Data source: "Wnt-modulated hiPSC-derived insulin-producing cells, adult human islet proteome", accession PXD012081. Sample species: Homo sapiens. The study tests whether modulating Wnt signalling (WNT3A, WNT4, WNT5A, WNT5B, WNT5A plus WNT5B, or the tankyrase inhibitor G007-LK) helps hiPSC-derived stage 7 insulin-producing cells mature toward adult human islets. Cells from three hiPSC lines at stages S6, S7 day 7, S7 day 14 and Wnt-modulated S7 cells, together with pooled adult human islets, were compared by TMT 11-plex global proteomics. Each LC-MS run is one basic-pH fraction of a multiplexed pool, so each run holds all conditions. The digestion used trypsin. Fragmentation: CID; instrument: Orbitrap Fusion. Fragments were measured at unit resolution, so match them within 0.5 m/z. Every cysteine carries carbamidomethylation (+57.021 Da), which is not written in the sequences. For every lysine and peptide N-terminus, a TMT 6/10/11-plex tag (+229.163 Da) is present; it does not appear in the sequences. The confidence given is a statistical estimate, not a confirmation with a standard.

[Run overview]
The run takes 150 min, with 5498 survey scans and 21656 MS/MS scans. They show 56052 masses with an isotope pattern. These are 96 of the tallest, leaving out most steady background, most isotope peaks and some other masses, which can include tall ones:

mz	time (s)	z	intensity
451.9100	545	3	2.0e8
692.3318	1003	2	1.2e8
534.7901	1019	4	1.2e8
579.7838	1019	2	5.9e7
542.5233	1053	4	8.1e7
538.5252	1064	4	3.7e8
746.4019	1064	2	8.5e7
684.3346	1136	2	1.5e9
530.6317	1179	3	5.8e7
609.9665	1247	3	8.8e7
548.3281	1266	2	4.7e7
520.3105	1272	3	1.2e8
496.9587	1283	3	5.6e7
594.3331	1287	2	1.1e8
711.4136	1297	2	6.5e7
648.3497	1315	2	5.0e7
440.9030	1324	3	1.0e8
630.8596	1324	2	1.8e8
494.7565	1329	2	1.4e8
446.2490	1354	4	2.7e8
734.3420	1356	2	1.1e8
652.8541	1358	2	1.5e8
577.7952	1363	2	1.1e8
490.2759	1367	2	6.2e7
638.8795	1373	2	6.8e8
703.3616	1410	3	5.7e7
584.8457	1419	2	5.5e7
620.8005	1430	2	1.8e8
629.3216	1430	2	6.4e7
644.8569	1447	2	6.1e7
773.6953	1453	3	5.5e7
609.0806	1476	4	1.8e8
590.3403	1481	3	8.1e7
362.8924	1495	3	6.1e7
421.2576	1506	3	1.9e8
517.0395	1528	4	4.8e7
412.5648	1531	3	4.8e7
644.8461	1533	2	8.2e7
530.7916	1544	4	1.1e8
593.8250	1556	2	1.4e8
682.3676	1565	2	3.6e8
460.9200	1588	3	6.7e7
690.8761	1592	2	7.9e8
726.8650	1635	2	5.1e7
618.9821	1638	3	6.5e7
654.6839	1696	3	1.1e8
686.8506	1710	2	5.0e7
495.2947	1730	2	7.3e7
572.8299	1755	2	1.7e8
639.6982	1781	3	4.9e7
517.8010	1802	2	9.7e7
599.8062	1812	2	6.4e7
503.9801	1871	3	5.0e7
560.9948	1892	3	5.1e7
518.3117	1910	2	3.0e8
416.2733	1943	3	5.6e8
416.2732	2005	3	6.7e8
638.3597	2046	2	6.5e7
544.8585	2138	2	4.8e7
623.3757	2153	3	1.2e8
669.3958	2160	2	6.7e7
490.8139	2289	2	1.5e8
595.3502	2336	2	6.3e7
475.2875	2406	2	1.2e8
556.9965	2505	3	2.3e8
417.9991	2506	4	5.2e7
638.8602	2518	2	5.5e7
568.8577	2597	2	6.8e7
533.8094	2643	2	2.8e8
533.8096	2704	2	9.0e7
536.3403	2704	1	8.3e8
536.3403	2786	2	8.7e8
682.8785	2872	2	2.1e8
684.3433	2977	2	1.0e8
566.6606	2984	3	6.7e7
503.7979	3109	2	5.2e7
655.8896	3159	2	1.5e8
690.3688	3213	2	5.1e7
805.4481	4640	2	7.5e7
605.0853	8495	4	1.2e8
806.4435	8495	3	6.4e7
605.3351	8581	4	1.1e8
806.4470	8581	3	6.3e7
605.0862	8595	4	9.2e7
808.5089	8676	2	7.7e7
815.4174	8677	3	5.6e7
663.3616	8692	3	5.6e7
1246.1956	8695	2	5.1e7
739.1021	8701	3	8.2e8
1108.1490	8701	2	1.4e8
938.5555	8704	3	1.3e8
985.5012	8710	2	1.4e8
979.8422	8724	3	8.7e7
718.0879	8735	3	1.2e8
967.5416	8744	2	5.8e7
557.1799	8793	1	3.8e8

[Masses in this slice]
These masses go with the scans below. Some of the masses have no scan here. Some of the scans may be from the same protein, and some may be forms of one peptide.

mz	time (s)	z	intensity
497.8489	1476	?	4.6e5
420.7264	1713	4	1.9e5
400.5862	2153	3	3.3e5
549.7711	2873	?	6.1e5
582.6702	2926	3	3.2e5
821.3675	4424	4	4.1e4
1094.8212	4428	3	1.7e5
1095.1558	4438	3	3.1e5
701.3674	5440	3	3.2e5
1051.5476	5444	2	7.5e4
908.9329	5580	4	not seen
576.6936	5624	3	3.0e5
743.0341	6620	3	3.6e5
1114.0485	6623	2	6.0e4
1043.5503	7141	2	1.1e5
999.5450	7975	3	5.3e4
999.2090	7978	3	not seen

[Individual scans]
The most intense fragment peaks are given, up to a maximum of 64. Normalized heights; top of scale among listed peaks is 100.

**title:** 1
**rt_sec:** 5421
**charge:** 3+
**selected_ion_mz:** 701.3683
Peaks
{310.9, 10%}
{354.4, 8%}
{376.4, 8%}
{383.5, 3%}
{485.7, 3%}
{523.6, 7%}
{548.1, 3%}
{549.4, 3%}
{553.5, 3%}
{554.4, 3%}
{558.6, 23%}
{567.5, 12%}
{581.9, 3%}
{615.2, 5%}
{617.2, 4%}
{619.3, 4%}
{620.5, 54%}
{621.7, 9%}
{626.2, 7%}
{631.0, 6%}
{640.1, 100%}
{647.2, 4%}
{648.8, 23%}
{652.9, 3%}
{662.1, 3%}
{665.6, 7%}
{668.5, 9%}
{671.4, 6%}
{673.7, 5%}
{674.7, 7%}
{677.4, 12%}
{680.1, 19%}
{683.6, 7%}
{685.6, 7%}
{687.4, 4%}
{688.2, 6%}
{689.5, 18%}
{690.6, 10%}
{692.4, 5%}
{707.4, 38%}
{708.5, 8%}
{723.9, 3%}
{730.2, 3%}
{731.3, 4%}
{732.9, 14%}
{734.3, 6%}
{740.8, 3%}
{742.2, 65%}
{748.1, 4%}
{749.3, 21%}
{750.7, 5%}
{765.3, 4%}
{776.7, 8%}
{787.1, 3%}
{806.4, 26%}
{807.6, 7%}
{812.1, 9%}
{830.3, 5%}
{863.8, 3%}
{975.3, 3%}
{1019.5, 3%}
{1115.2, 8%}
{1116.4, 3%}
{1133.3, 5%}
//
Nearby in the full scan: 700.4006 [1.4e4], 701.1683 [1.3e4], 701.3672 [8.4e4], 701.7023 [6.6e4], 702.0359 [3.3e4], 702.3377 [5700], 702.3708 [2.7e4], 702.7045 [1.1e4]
Interpreted peaks:
* 310.9 = y3++
* 376.4 = y1
* 549.4 = b3
* 558.6 = b9-H2O++
* 567.5 = b9++
* 620.5 = y3
* 640.1 = b10-H2O++
* 648.8 = b10++
* 668.5 = y10-H2O++
* 677.4 = y10++
* 689.5 = y4-H2O or b11-H2O++
* 707.4 = y4
* 708.5 = y4 isotope
* 731.3 = b5-H2O
* 732.9 = b12-H2O++
* 742.2 = b12++
* 749.3 = b5
* 806.4 = y5
* 807.6 = y5 isotope
First choice: M[Oxidation]GDVTPEGTYVSPFK 99%

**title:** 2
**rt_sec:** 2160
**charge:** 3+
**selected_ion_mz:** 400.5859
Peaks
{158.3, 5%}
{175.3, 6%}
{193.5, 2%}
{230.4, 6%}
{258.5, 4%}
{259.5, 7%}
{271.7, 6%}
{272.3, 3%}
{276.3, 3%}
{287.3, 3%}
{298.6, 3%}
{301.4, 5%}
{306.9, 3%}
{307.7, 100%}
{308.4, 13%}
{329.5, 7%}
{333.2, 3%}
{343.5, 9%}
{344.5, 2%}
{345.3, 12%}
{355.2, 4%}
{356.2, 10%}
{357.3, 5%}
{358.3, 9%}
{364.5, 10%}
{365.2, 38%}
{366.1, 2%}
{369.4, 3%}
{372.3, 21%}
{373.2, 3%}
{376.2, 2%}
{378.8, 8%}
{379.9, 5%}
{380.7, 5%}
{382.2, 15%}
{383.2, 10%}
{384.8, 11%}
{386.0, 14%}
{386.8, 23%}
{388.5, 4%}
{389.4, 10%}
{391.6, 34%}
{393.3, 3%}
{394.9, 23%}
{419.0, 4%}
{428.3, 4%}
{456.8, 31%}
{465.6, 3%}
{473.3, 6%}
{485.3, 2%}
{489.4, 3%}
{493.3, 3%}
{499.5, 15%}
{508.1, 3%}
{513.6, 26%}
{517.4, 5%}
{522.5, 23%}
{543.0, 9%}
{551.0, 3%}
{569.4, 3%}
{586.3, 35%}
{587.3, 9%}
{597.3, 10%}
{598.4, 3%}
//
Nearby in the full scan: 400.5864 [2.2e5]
Interpreted peaks:
* 175.3 = y1
* 307.7 = b3++
* 345.3 = y3
* 358.3 = a1
* 364.5 = b4++
* 394.9 = prec-H2O+++
* 456.8 = b6++
* 473.3 = y4
* 499.5 = b2
* 513.6 = b7++
* 586.3 = y5 or a3
* 597.3 = b3-NH3
* 598.4 = b3-NH3 isotope
First choice: RLDLQGIR 99%

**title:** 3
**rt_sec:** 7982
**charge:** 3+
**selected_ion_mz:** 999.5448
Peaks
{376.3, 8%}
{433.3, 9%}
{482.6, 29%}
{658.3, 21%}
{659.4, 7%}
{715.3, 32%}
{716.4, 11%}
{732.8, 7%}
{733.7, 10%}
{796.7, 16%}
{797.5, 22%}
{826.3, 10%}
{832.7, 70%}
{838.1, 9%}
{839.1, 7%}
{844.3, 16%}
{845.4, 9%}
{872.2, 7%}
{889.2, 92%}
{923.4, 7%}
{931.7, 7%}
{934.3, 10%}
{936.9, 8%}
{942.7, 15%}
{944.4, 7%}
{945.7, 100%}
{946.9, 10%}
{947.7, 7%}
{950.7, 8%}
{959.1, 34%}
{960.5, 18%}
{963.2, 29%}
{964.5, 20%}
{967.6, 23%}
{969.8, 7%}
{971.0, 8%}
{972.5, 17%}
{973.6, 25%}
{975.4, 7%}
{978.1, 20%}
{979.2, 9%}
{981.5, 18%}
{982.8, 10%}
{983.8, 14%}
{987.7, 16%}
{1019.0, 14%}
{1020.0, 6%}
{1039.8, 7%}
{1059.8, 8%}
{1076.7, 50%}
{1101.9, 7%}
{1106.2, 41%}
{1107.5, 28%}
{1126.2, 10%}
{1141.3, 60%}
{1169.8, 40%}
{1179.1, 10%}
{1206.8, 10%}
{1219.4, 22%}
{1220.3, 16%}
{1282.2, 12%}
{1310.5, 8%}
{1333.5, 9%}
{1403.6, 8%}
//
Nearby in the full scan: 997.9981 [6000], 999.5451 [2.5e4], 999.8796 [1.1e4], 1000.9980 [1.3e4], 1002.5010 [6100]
Interpreted peaks:
* 433.3 = y2
* 658.3 = y4
* 659.4 = y4 isotope
* 715.3 = y5
* 716.4 = y5 isotope
* 732.8 = b8++
* 796.7 = b9++
* 826.3 = y6-H2O
* 832.7 = b10++
* 844.3 = y6
* 845.4 = y6 isotope
* 889.2 = b11++
* 945.7 = b12++
* 959.1 = y7
* 963.2 = b4
* 1019.0 = b13++
* 1076.7 = b14++
* 1106.2 = y8
* 1141.3 = b15++
* 1169.8 = b16++
* 1219.4 = y9
* 1220.3 = y9 isotope
* 1282.2 = b18++
* 1310.5 = b19++
* 1403.6 = y11
First choice: KTCDPLYQQALLFDEGPQGK via the M+1 peak 99%

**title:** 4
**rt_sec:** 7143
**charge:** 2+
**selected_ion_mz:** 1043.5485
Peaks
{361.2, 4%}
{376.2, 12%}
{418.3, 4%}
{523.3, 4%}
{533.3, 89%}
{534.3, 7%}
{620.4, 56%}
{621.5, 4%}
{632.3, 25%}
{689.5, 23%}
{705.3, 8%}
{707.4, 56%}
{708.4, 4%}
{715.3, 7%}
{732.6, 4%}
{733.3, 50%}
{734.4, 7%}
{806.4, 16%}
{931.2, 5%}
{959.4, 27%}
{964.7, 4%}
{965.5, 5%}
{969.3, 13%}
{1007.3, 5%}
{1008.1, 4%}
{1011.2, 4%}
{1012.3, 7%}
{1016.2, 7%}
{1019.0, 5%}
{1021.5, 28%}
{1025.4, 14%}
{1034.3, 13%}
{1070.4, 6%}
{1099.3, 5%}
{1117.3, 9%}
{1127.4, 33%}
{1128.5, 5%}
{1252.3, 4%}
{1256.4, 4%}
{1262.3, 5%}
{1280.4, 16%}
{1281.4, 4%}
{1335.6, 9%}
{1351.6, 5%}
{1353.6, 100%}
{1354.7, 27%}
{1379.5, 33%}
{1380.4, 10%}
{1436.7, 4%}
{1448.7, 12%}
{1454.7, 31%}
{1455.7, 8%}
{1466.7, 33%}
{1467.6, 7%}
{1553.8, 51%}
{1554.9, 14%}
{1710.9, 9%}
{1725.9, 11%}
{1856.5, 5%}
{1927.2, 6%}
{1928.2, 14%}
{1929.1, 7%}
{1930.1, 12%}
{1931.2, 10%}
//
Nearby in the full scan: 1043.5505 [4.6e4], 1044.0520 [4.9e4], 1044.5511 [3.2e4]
Relative to scan 1, the neutral mass is about 16.00 Da lighter. The peaks in common include scan 1's y1, y3, y4 and y5. Shifted by that mass: scan 1's b3 to 533.3, b5 to 733.3.
Interpreted peaks:
* 361.2 = b1
* 376.2 = y1
* 418.3 = b2
* 523.3 = y2
* 533.3 = b3
* 534.3 = b3 isotope
* 620.4 = y3
* 621.5 = y3 isotope
* 632.3 = b4
* 705.3 = a5
* 707.4 = y4
* 708.4 = y4 isotope
* 715.3 = b5-H2O
* 733.3 = b5
* 734.4 = b5 isotope
* 806.4 = y5
* 959.4 = b7
* 969.3 = y6
* 1034.3 = prec-H2O++
* 1070.4 = y7
* 1127.4 = y8
* 1128.5 = y8 isotope
* 1351.6 = a11
* 1353.6 = y10
* 1354.7 = y10 isotope
* 1379.5 = b11
* 1380.4 = b11 isotope
* 1436.7 = y11-H2O
* 1448.7 = b12-H2O
* 1454.7 = y11
* 1455.7 = y11 isotope
* 1466.7 = b12
* 1467.6 = b12 isotope
* 1553.8 = y12
* 1554.9 = y12 isotope
* 1710.9 = b14
* 1725.9 = y14
First choice: MGDVTPEGTYVSPFK 99%

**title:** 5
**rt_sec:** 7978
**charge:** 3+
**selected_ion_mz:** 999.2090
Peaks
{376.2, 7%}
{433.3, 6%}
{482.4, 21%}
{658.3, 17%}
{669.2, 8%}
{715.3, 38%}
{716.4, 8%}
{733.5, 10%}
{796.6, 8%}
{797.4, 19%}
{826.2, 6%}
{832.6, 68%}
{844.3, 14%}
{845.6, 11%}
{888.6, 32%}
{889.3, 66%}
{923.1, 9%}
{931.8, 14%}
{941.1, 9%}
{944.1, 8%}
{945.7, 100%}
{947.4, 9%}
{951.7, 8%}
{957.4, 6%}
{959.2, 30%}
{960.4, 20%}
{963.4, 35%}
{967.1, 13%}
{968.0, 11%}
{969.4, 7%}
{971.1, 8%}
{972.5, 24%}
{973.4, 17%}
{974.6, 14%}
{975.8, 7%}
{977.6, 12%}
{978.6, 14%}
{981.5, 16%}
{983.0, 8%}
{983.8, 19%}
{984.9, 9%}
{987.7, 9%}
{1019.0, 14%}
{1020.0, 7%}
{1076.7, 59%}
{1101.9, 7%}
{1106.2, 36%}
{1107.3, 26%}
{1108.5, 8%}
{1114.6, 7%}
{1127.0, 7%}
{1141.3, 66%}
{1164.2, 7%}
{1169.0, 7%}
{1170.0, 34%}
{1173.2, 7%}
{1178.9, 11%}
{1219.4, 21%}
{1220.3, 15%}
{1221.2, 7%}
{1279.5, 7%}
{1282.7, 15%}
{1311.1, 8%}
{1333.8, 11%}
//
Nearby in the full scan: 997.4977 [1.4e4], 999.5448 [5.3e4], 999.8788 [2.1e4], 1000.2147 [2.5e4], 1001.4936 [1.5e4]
Interpreted peaks:
* 376.2 = y1
* 433.3 = y2
* 482.4 = b4++
* 658.3 = y4
* 715.3 = y5
* 716.4 = y5 isotope
* 796.6 = b9++
* 826.2 = y6-H2O
* 832.6 = b10++
* 844.3 = y6
* 889.3 = b11++
* 945.7 = b12++
* 959.2 = y7
* 960.4 = y7 isotope
* 963.4 = b4
* 1019.0 = b13++
* 1076.7 = b14++
* 1106.2 = y8
* 1107.3 = y8 isotope
* 1141.3 = b15++
* 1170.0 = b16++
* 1219.4 = y9
* 1220.3 = y9 isotope
First choice: KTCDPLYQQALLFDEGPQGK 99%

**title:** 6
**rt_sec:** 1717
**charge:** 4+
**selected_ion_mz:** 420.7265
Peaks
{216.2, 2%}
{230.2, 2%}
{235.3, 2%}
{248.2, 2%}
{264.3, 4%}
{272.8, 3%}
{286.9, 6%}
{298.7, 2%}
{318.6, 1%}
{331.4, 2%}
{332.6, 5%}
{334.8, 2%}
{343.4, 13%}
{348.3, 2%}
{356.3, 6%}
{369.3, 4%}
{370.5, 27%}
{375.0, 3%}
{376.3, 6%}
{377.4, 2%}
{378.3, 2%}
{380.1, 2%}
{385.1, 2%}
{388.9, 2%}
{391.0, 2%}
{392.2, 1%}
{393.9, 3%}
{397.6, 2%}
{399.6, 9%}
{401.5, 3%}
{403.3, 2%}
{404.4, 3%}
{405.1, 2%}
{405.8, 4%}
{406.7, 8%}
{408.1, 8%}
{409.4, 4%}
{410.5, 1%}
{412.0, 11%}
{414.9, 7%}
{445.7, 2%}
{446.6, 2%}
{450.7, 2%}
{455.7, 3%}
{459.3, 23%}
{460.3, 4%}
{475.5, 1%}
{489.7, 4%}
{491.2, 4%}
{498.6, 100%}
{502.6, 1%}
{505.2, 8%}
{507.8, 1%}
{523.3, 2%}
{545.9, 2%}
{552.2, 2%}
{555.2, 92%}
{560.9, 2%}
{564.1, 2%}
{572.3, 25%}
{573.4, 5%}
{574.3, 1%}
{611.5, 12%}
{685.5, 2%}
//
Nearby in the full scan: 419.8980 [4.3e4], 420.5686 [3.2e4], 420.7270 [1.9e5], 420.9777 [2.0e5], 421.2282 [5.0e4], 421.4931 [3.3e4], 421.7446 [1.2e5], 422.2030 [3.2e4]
Interpreted peaks:
* 343.4 = b4++
* 369.3 = y3
* 370.5 = y9+++
* 375.0 = y6++
* 408.1 = y10+++
* 459.3 = b2
* 460.3 = b2 isotope
* 498.6 = y8++
* 555.2 = y9++
* 572.3 = b3
* 573.4 = b3 isotope
* 611.5 = y5 or y10++
First choice: TQILCSHLEGHR 98%

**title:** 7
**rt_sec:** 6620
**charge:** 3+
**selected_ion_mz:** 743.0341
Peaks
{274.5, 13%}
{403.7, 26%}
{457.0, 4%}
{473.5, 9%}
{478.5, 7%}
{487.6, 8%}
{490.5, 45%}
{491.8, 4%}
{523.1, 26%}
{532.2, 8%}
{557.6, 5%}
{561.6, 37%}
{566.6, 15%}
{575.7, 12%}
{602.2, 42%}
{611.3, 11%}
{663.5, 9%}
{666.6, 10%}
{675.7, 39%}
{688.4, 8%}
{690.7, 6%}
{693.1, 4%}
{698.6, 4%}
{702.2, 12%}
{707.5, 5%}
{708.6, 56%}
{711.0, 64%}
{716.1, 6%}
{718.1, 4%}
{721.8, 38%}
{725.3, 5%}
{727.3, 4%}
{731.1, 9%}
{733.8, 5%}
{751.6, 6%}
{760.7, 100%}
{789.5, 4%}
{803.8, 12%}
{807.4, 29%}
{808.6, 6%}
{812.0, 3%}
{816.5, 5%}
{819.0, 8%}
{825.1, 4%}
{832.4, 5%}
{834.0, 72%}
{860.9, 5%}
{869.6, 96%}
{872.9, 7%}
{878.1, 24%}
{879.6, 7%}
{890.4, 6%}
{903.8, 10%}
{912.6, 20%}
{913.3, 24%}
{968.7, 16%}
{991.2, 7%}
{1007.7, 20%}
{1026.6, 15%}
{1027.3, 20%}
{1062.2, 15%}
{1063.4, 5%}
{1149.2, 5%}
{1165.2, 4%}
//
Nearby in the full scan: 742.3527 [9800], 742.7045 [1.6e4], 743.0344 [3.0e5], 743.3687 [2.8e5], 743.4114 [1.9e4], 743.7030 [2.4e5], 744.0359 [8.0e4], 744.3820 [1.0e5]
Interpreted peaks:
* 274.5 = y2
* 473.5 = y4-NH3
* 490.5 = y4
* 557.6 = b3-H2O
* 561.6 = y5
* 566.6 = b9-H2O++
* 575.7 = b9++ or b3
* 602.2 = b10-H2O++
* 666.6 = b11-H2O++
* 675.7 = b11++
* 688.4 = b4
* 690.7 = y6-H2O
* 702.2 = b12-H2O++
* 708.6 = y6
* 711.0 = b12++
* 751.6 = b13-H2O++
* 760.7 = b13++
* 803.8 = b5
* 807.4 = y7
* 825.1 = b14-H2O++
* 834.0 = b14++
* 869.6 = b15++
* 913.3 = b16++
* 968.7 = b17-H2O++
* 1007.7 = y9
* 1027.3 = b18++
First choice: ANCIDSTASAEAVFASEVR 99%

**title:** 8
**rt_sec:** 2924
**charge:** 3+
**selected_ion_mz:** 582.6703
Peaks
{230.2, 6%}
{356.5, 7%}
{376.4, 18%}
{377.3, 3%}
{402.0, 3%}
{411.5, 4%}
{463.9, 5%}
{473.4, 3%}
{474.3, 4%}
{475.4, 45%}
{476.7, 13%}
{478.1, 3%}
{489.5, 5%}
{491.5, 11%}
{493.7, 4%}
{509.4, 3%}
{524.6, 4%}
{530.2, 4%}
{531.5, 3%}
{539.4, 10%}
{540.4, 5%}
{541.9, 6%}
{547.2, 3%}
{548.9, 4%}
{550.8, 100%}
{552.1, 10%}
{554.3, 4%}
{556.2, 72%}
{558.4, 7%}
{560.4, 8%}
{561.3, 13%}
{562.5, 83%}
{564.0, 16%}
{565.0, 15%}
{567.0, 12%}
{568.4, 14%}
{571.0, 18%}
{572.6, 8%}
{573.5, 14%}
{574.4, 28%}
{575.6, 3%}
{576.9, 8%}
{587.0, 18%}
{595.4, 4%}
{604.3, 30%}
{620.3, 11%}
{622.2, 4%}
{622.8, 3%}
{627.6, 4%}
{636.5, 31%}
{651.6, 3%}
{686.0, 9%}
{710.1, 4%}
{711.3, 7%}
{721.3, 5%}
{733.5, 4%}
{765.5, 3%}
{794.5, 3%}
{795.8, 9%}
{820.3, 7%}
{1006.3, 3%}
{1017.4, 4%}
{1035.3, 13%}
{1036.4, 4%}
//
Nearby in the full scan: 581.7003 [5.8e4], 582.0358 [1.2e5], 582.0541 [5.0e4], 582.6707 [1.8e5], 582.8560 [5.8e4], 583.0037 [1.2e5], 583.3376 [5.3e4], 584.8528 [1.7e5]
Interpreted peaks:
* 376.4 = y1
* 463.9 = y6++
* 475.4 = y2
* 556.2 = y3-H2O
* 564.0 = y8++
* 574.4 = y3
* 575.6 = y3 isotope
* 587.0 = b8++
* 620.3 = b3
* 636.5 = b9++
* 711.3 = y4
* 721.3 = b4
* 820.3 = b5
First choice: FQDTVSQHVVK 99%

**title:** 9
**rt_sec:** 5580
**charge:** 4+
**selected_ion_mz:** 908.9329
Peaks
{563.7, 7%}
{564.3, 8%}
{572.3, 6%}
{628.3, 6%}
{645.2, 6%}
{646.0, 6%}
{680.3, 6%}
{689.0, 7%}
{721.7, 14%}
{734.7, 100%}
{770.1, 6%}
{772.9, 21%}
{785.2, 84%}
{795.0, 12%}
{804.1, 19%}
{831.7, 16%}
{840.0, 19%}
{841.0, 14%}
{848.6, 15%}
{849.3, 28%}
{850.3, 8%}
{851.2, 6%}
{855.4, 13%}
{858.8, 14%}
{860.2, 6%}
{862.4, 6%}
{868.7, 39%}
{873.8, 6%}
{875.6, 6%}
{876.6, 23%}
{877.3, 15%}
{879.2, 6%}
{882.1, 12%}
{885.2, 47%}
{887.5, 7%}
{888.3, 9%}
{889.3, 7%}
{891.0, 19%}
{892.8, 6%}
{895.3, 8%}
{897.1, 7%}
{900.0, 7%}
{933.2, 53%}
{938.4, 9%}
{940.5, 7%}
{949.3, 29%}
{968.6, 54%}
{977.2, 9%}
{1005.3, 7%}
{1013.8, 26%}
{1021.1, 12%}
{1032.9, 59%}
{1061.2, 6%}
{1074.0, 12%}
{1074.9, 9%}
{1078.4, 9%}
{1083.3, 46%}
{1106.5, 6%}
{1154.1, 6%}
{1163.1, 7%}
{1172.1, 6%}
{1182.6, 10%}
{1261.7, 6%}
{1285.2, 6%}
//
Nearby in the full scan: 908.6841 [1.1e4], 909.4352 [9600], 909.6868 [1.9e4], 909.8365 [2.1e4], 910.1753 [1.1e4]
Interpreted peaks:
* 734.7 = y10++
* 785.2 = y11++
* 804.1 = b12++
* 868.7 = b13++
* 885.2 = y13++
* 895.3 = y5
* 933.2 = b14++
* 949.3 = y14++
* 968.6 = b15++
* 1013.8 = y15++
* 1032.9 = b16++
* 1078.4 = y16++
* 1083.3 = b17++
First choice: IHELSSDDYSTEEEAQ[Deamidated]TPDCSITDFRK 60% / IHELSSDDYSTEEEAQTPDCSITDFRK via the M+1 peak 25%
A deamidated peptide is hard to tell from a heavier isotope of the unmodified one.

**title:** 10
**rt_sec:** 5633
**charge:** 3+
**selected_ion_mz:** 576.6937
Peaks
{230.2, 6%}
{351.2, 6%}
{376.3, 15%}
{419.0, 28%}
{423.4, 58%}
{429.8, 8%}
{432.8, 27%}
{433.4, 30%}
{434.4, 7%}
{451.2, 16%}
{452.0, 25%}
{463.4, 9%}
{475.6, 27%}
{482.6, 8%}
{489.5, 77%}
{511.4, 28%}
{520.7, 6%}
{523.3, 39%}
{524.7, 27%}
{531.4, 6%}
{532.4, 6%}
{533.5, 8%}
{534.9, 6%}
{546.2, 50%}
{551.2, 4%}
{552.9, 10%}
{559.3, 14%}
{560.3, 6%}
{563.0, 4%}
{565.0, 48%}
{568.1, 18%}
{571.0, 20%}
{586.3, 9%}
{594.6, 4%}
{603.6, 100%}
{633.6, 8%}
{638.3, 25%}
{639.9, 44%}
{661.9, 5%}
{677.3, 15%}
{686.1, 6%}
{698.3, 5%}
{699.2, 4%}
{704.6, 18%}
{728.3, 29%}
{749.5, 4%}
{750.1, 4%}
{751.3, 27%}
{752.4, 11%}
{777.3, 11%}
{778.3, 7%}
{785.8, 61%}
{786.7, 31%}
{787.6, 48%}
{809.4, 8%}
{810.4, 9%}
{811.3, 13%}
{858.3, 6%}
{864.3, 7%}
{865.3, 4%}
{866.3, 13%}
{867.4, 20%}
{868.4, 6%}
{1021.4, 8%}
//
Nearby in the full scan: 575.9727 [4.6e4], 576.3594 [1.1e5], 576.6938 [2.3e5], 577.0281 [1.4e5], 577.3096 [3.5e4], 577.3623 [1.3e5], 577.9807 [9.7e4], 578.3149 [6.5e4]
Interpreted peaks:
* 351.2 = b2++
* 376.3 = y1 or y4++
* 432.8 = y5++ or b3++
* 489.5 = b4++
* 523.3 = y2
* 546.2 = b5++
* 559.3 = a1
* 603.6 = b6++
* 638.3 = y3
* 677.3 = b7++
* 751.3 = y4
* 752.4 = y4 isotope
First choice: KNYLIDFK 99%

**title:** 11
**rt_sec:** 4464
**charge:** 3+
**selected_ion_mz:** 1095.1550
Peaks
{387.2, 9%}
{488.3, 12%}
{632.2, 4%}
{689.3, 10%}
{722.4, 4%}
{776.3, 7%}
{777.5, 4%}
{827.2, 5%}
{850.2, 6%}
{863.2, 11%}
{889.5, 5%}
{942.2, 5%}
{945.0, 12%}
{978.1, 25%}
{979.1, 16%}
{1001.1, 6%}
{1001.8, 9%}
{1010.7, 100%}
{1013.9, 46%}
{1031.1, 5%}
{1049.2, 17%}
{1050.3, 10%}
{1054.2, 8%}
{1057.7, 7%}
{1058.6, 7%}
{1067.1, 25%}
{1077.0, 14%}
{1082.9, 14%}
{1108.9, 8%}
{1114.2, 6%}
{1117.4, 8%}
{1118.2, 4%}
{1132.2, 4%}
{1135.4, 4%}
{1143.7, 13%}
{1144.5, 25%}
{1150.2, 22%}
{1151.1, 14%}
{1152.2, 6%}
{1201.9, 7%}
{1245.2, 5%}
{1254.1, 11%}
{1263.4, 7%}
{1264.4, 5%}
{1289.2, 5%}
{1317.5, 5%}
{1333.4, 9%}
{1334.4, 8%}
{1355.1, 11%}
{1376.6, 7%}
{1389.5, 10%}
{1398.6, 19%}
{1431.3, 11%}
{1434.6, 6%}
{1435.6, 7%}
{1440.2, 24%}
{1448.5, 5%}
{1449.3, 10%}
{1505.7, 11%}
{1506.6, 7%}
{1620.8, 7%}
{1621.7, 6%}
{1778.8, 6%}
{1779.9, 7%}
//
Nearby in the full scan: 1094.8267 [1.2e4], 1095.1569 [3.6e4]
Interpreted peaks:
* 387.2 = y3
* 488.3 = y4
* 632.2 = y6
* 689.3 = y7
* 722.4 = b5
* 776.3 = y8
* 777.5 = y8 isotope
* 850.2 = b6
* 863.2 = y9
* 889.5 = y18++
* 945.0 = b15-H2O++
* 978.1 = y10
* 979.1 = y10 isotope
* 1010.7 = b16++
* 1049.2 = y11
* 1050.3 = y11 isotope
* 1067.1 = b17++
* 1117.4 = b18++
* 1144.5 = b19-H2O++ or b19-NH3++
* 1150.2 = y12
* 1151.1 = y12 isotope
* 1245.2 = b21-H2O++
* 1254.1 = b21++
* 1263.4 = y13
* 1264.4 = y13 isotope
* 1333.4 = b9
* 1334.4 = b9 isotope
* 1376.6 = y14
* 1389.5 = b25-H2O++ or b25-NH3++
* 1434.6 = b10
* 1448.5 = b26++
* 1505.7 = b11
* 1506.6 = b11 isotope
* 1620.8 = b12
* 1621.7 = b12 isotope
* 1778.8 = b14
* 1779.9 = b14 isotope
First choice: YGSGQQCCYTADGTQLLTADSSGGSTPDR via the M+1 peak 90%

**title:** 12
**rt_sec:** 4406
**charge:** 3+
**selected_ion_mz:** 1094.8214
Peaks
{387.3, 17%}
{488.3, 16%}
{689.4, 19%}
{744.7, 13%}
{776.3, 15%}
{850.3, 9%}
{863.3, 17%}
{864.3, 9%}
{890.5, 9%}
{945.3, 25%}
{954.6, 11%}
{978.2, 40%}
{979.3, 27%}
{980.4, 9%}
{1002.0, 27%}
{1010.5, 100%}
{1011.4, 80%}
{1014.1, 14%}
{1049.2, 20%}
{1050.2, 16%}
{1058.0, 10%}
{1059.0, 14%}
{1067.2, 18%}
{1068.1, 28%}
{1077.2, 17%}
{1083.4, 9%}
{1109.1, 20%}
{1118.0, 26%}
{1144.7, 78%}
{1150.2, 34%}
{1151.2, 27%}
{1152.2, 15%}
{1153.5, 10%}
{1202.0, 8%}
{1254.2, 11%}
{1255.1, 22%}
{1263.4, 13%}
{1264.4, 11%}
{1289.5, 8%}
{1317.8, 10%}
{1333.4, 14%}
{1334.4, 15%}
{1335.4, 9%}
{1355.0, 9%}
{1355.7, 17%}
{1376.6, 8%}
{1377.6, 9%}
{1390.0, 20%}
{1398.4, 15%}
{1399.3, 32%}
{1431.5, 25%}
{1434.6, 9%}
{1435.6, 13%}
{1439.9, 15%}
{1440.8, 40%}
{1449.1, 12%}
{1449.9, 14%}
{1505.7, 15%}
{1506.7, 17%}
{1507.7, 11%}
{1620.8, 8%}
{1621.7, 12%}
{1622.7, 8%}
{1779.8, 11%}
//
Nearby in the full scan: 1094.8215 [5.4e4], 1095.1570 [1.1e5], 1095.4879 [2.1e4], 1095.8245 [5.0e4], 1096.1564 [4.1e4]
Interpreted peaks:
* 387.3 = y3
* 488.3 = y4
* 689.4 = y7
* 776.3 = y8
* 850.3 = b6
* 863.3 = y9
* 864.3 = y9 isotope
* 978.2 = y10
* 979.3 = y10 isotope
* 1010.5 = b16++ or b7
* 1049.2 = y11
* 1050.2 = y11 isotope
* 1058.0 = b17-H2O++
* 1067.2 = b17++
* 1150.2 = y12
* 1151.2 = y12 isotope
* 1254.2 = b21++
* 1263.4 = y13
* 1264.4 = y13 isotope
* 1333.4 = b9
* 1355.0 = b24++
* 1376.6 = y14
* 1377.6 = y14 isotope
* 1398.4 = b25++
* 1434.6 = b10
* 1505.7 = b11
* 1506.7 = b11 isotope
* 1620.8 = b12
First choice: YGSGQQCCYTADGTQLLTADSSGGSTPDR 99%

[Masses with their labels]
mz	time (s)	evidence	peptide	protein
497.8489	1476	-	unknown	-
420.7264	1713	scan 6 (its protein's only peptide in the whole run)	TQILCSHLEGHR	WFS1 (rests on one peptide)
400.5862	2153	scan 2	RLDLQGIR	TTC17
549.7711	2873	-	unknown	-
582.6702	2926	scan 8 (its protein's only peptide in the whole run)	FQDTVSQHVVK	PHF12 (rests on one peptide)
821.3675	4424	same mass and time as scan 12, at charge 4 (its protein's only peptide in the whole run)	YGSGQQCCYTADGTQLLTADSSGGSTPDR	SUSD2 (rests on one peptide)
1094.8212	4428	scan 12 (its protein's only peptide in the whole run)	YGSGQQCCYTADGTQLLTADSSGGSTPDR	SUSD2 (rests on one peptide)
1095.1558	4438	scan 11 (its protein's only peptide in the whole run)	YGSGQQCCYTADGTQLLTADSSGGSTPDR via the M+1 peak	SUSD2 (rests on one peptide)
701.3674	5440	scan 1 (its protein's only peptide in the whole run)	M[Oxidation]GDVTPEGTYVSPFK	ACOX3 (rests on one peptide)
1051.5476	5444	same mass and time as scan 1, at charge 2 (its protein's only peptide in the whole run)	M[Oxidation]GDVTPEGTYVSPFK	ACOX3 (rests on one peptide)
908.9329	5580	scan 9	IHELSSDDYSTEEEAQ[Deamidated]TPDCSITDFRK (uncertain)	TTC17
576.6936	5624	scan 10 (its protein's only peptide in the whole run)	KNYLIDFK	TEX10 (rests on one peptide)
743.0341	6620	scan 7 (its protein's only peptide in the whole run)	ANCIDSTASAEAVFASEVR	FBLL1 (rests on one peptide)
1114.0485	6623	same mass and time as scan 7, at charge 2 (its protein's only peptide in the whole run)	ANCIDSTASAEAVFASEVR	FBLL1 (rests on one peptide)
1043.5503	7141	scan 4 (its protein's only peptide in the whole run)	MGDVTPEGTYVSPFK	ACOX3 (rests on one peptide)
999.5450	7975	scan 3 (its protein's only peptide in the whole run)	KTCDPLYQQALLFDEGPQGK via the M+1 peak	RIMS3 (rests on one peptide)
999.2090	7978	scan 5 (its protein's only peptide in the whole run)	KTCDPLYQQALLFDEGPQGK	RIMS3 (rests on one peptide)

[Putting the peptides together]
- Scans 2 and 9: 2 peptides of Tetratricopeptide repeat protein 17 (TTC17, Q96AE7). These scans cover residues 533-559 and 801-808 of its 1141 residues.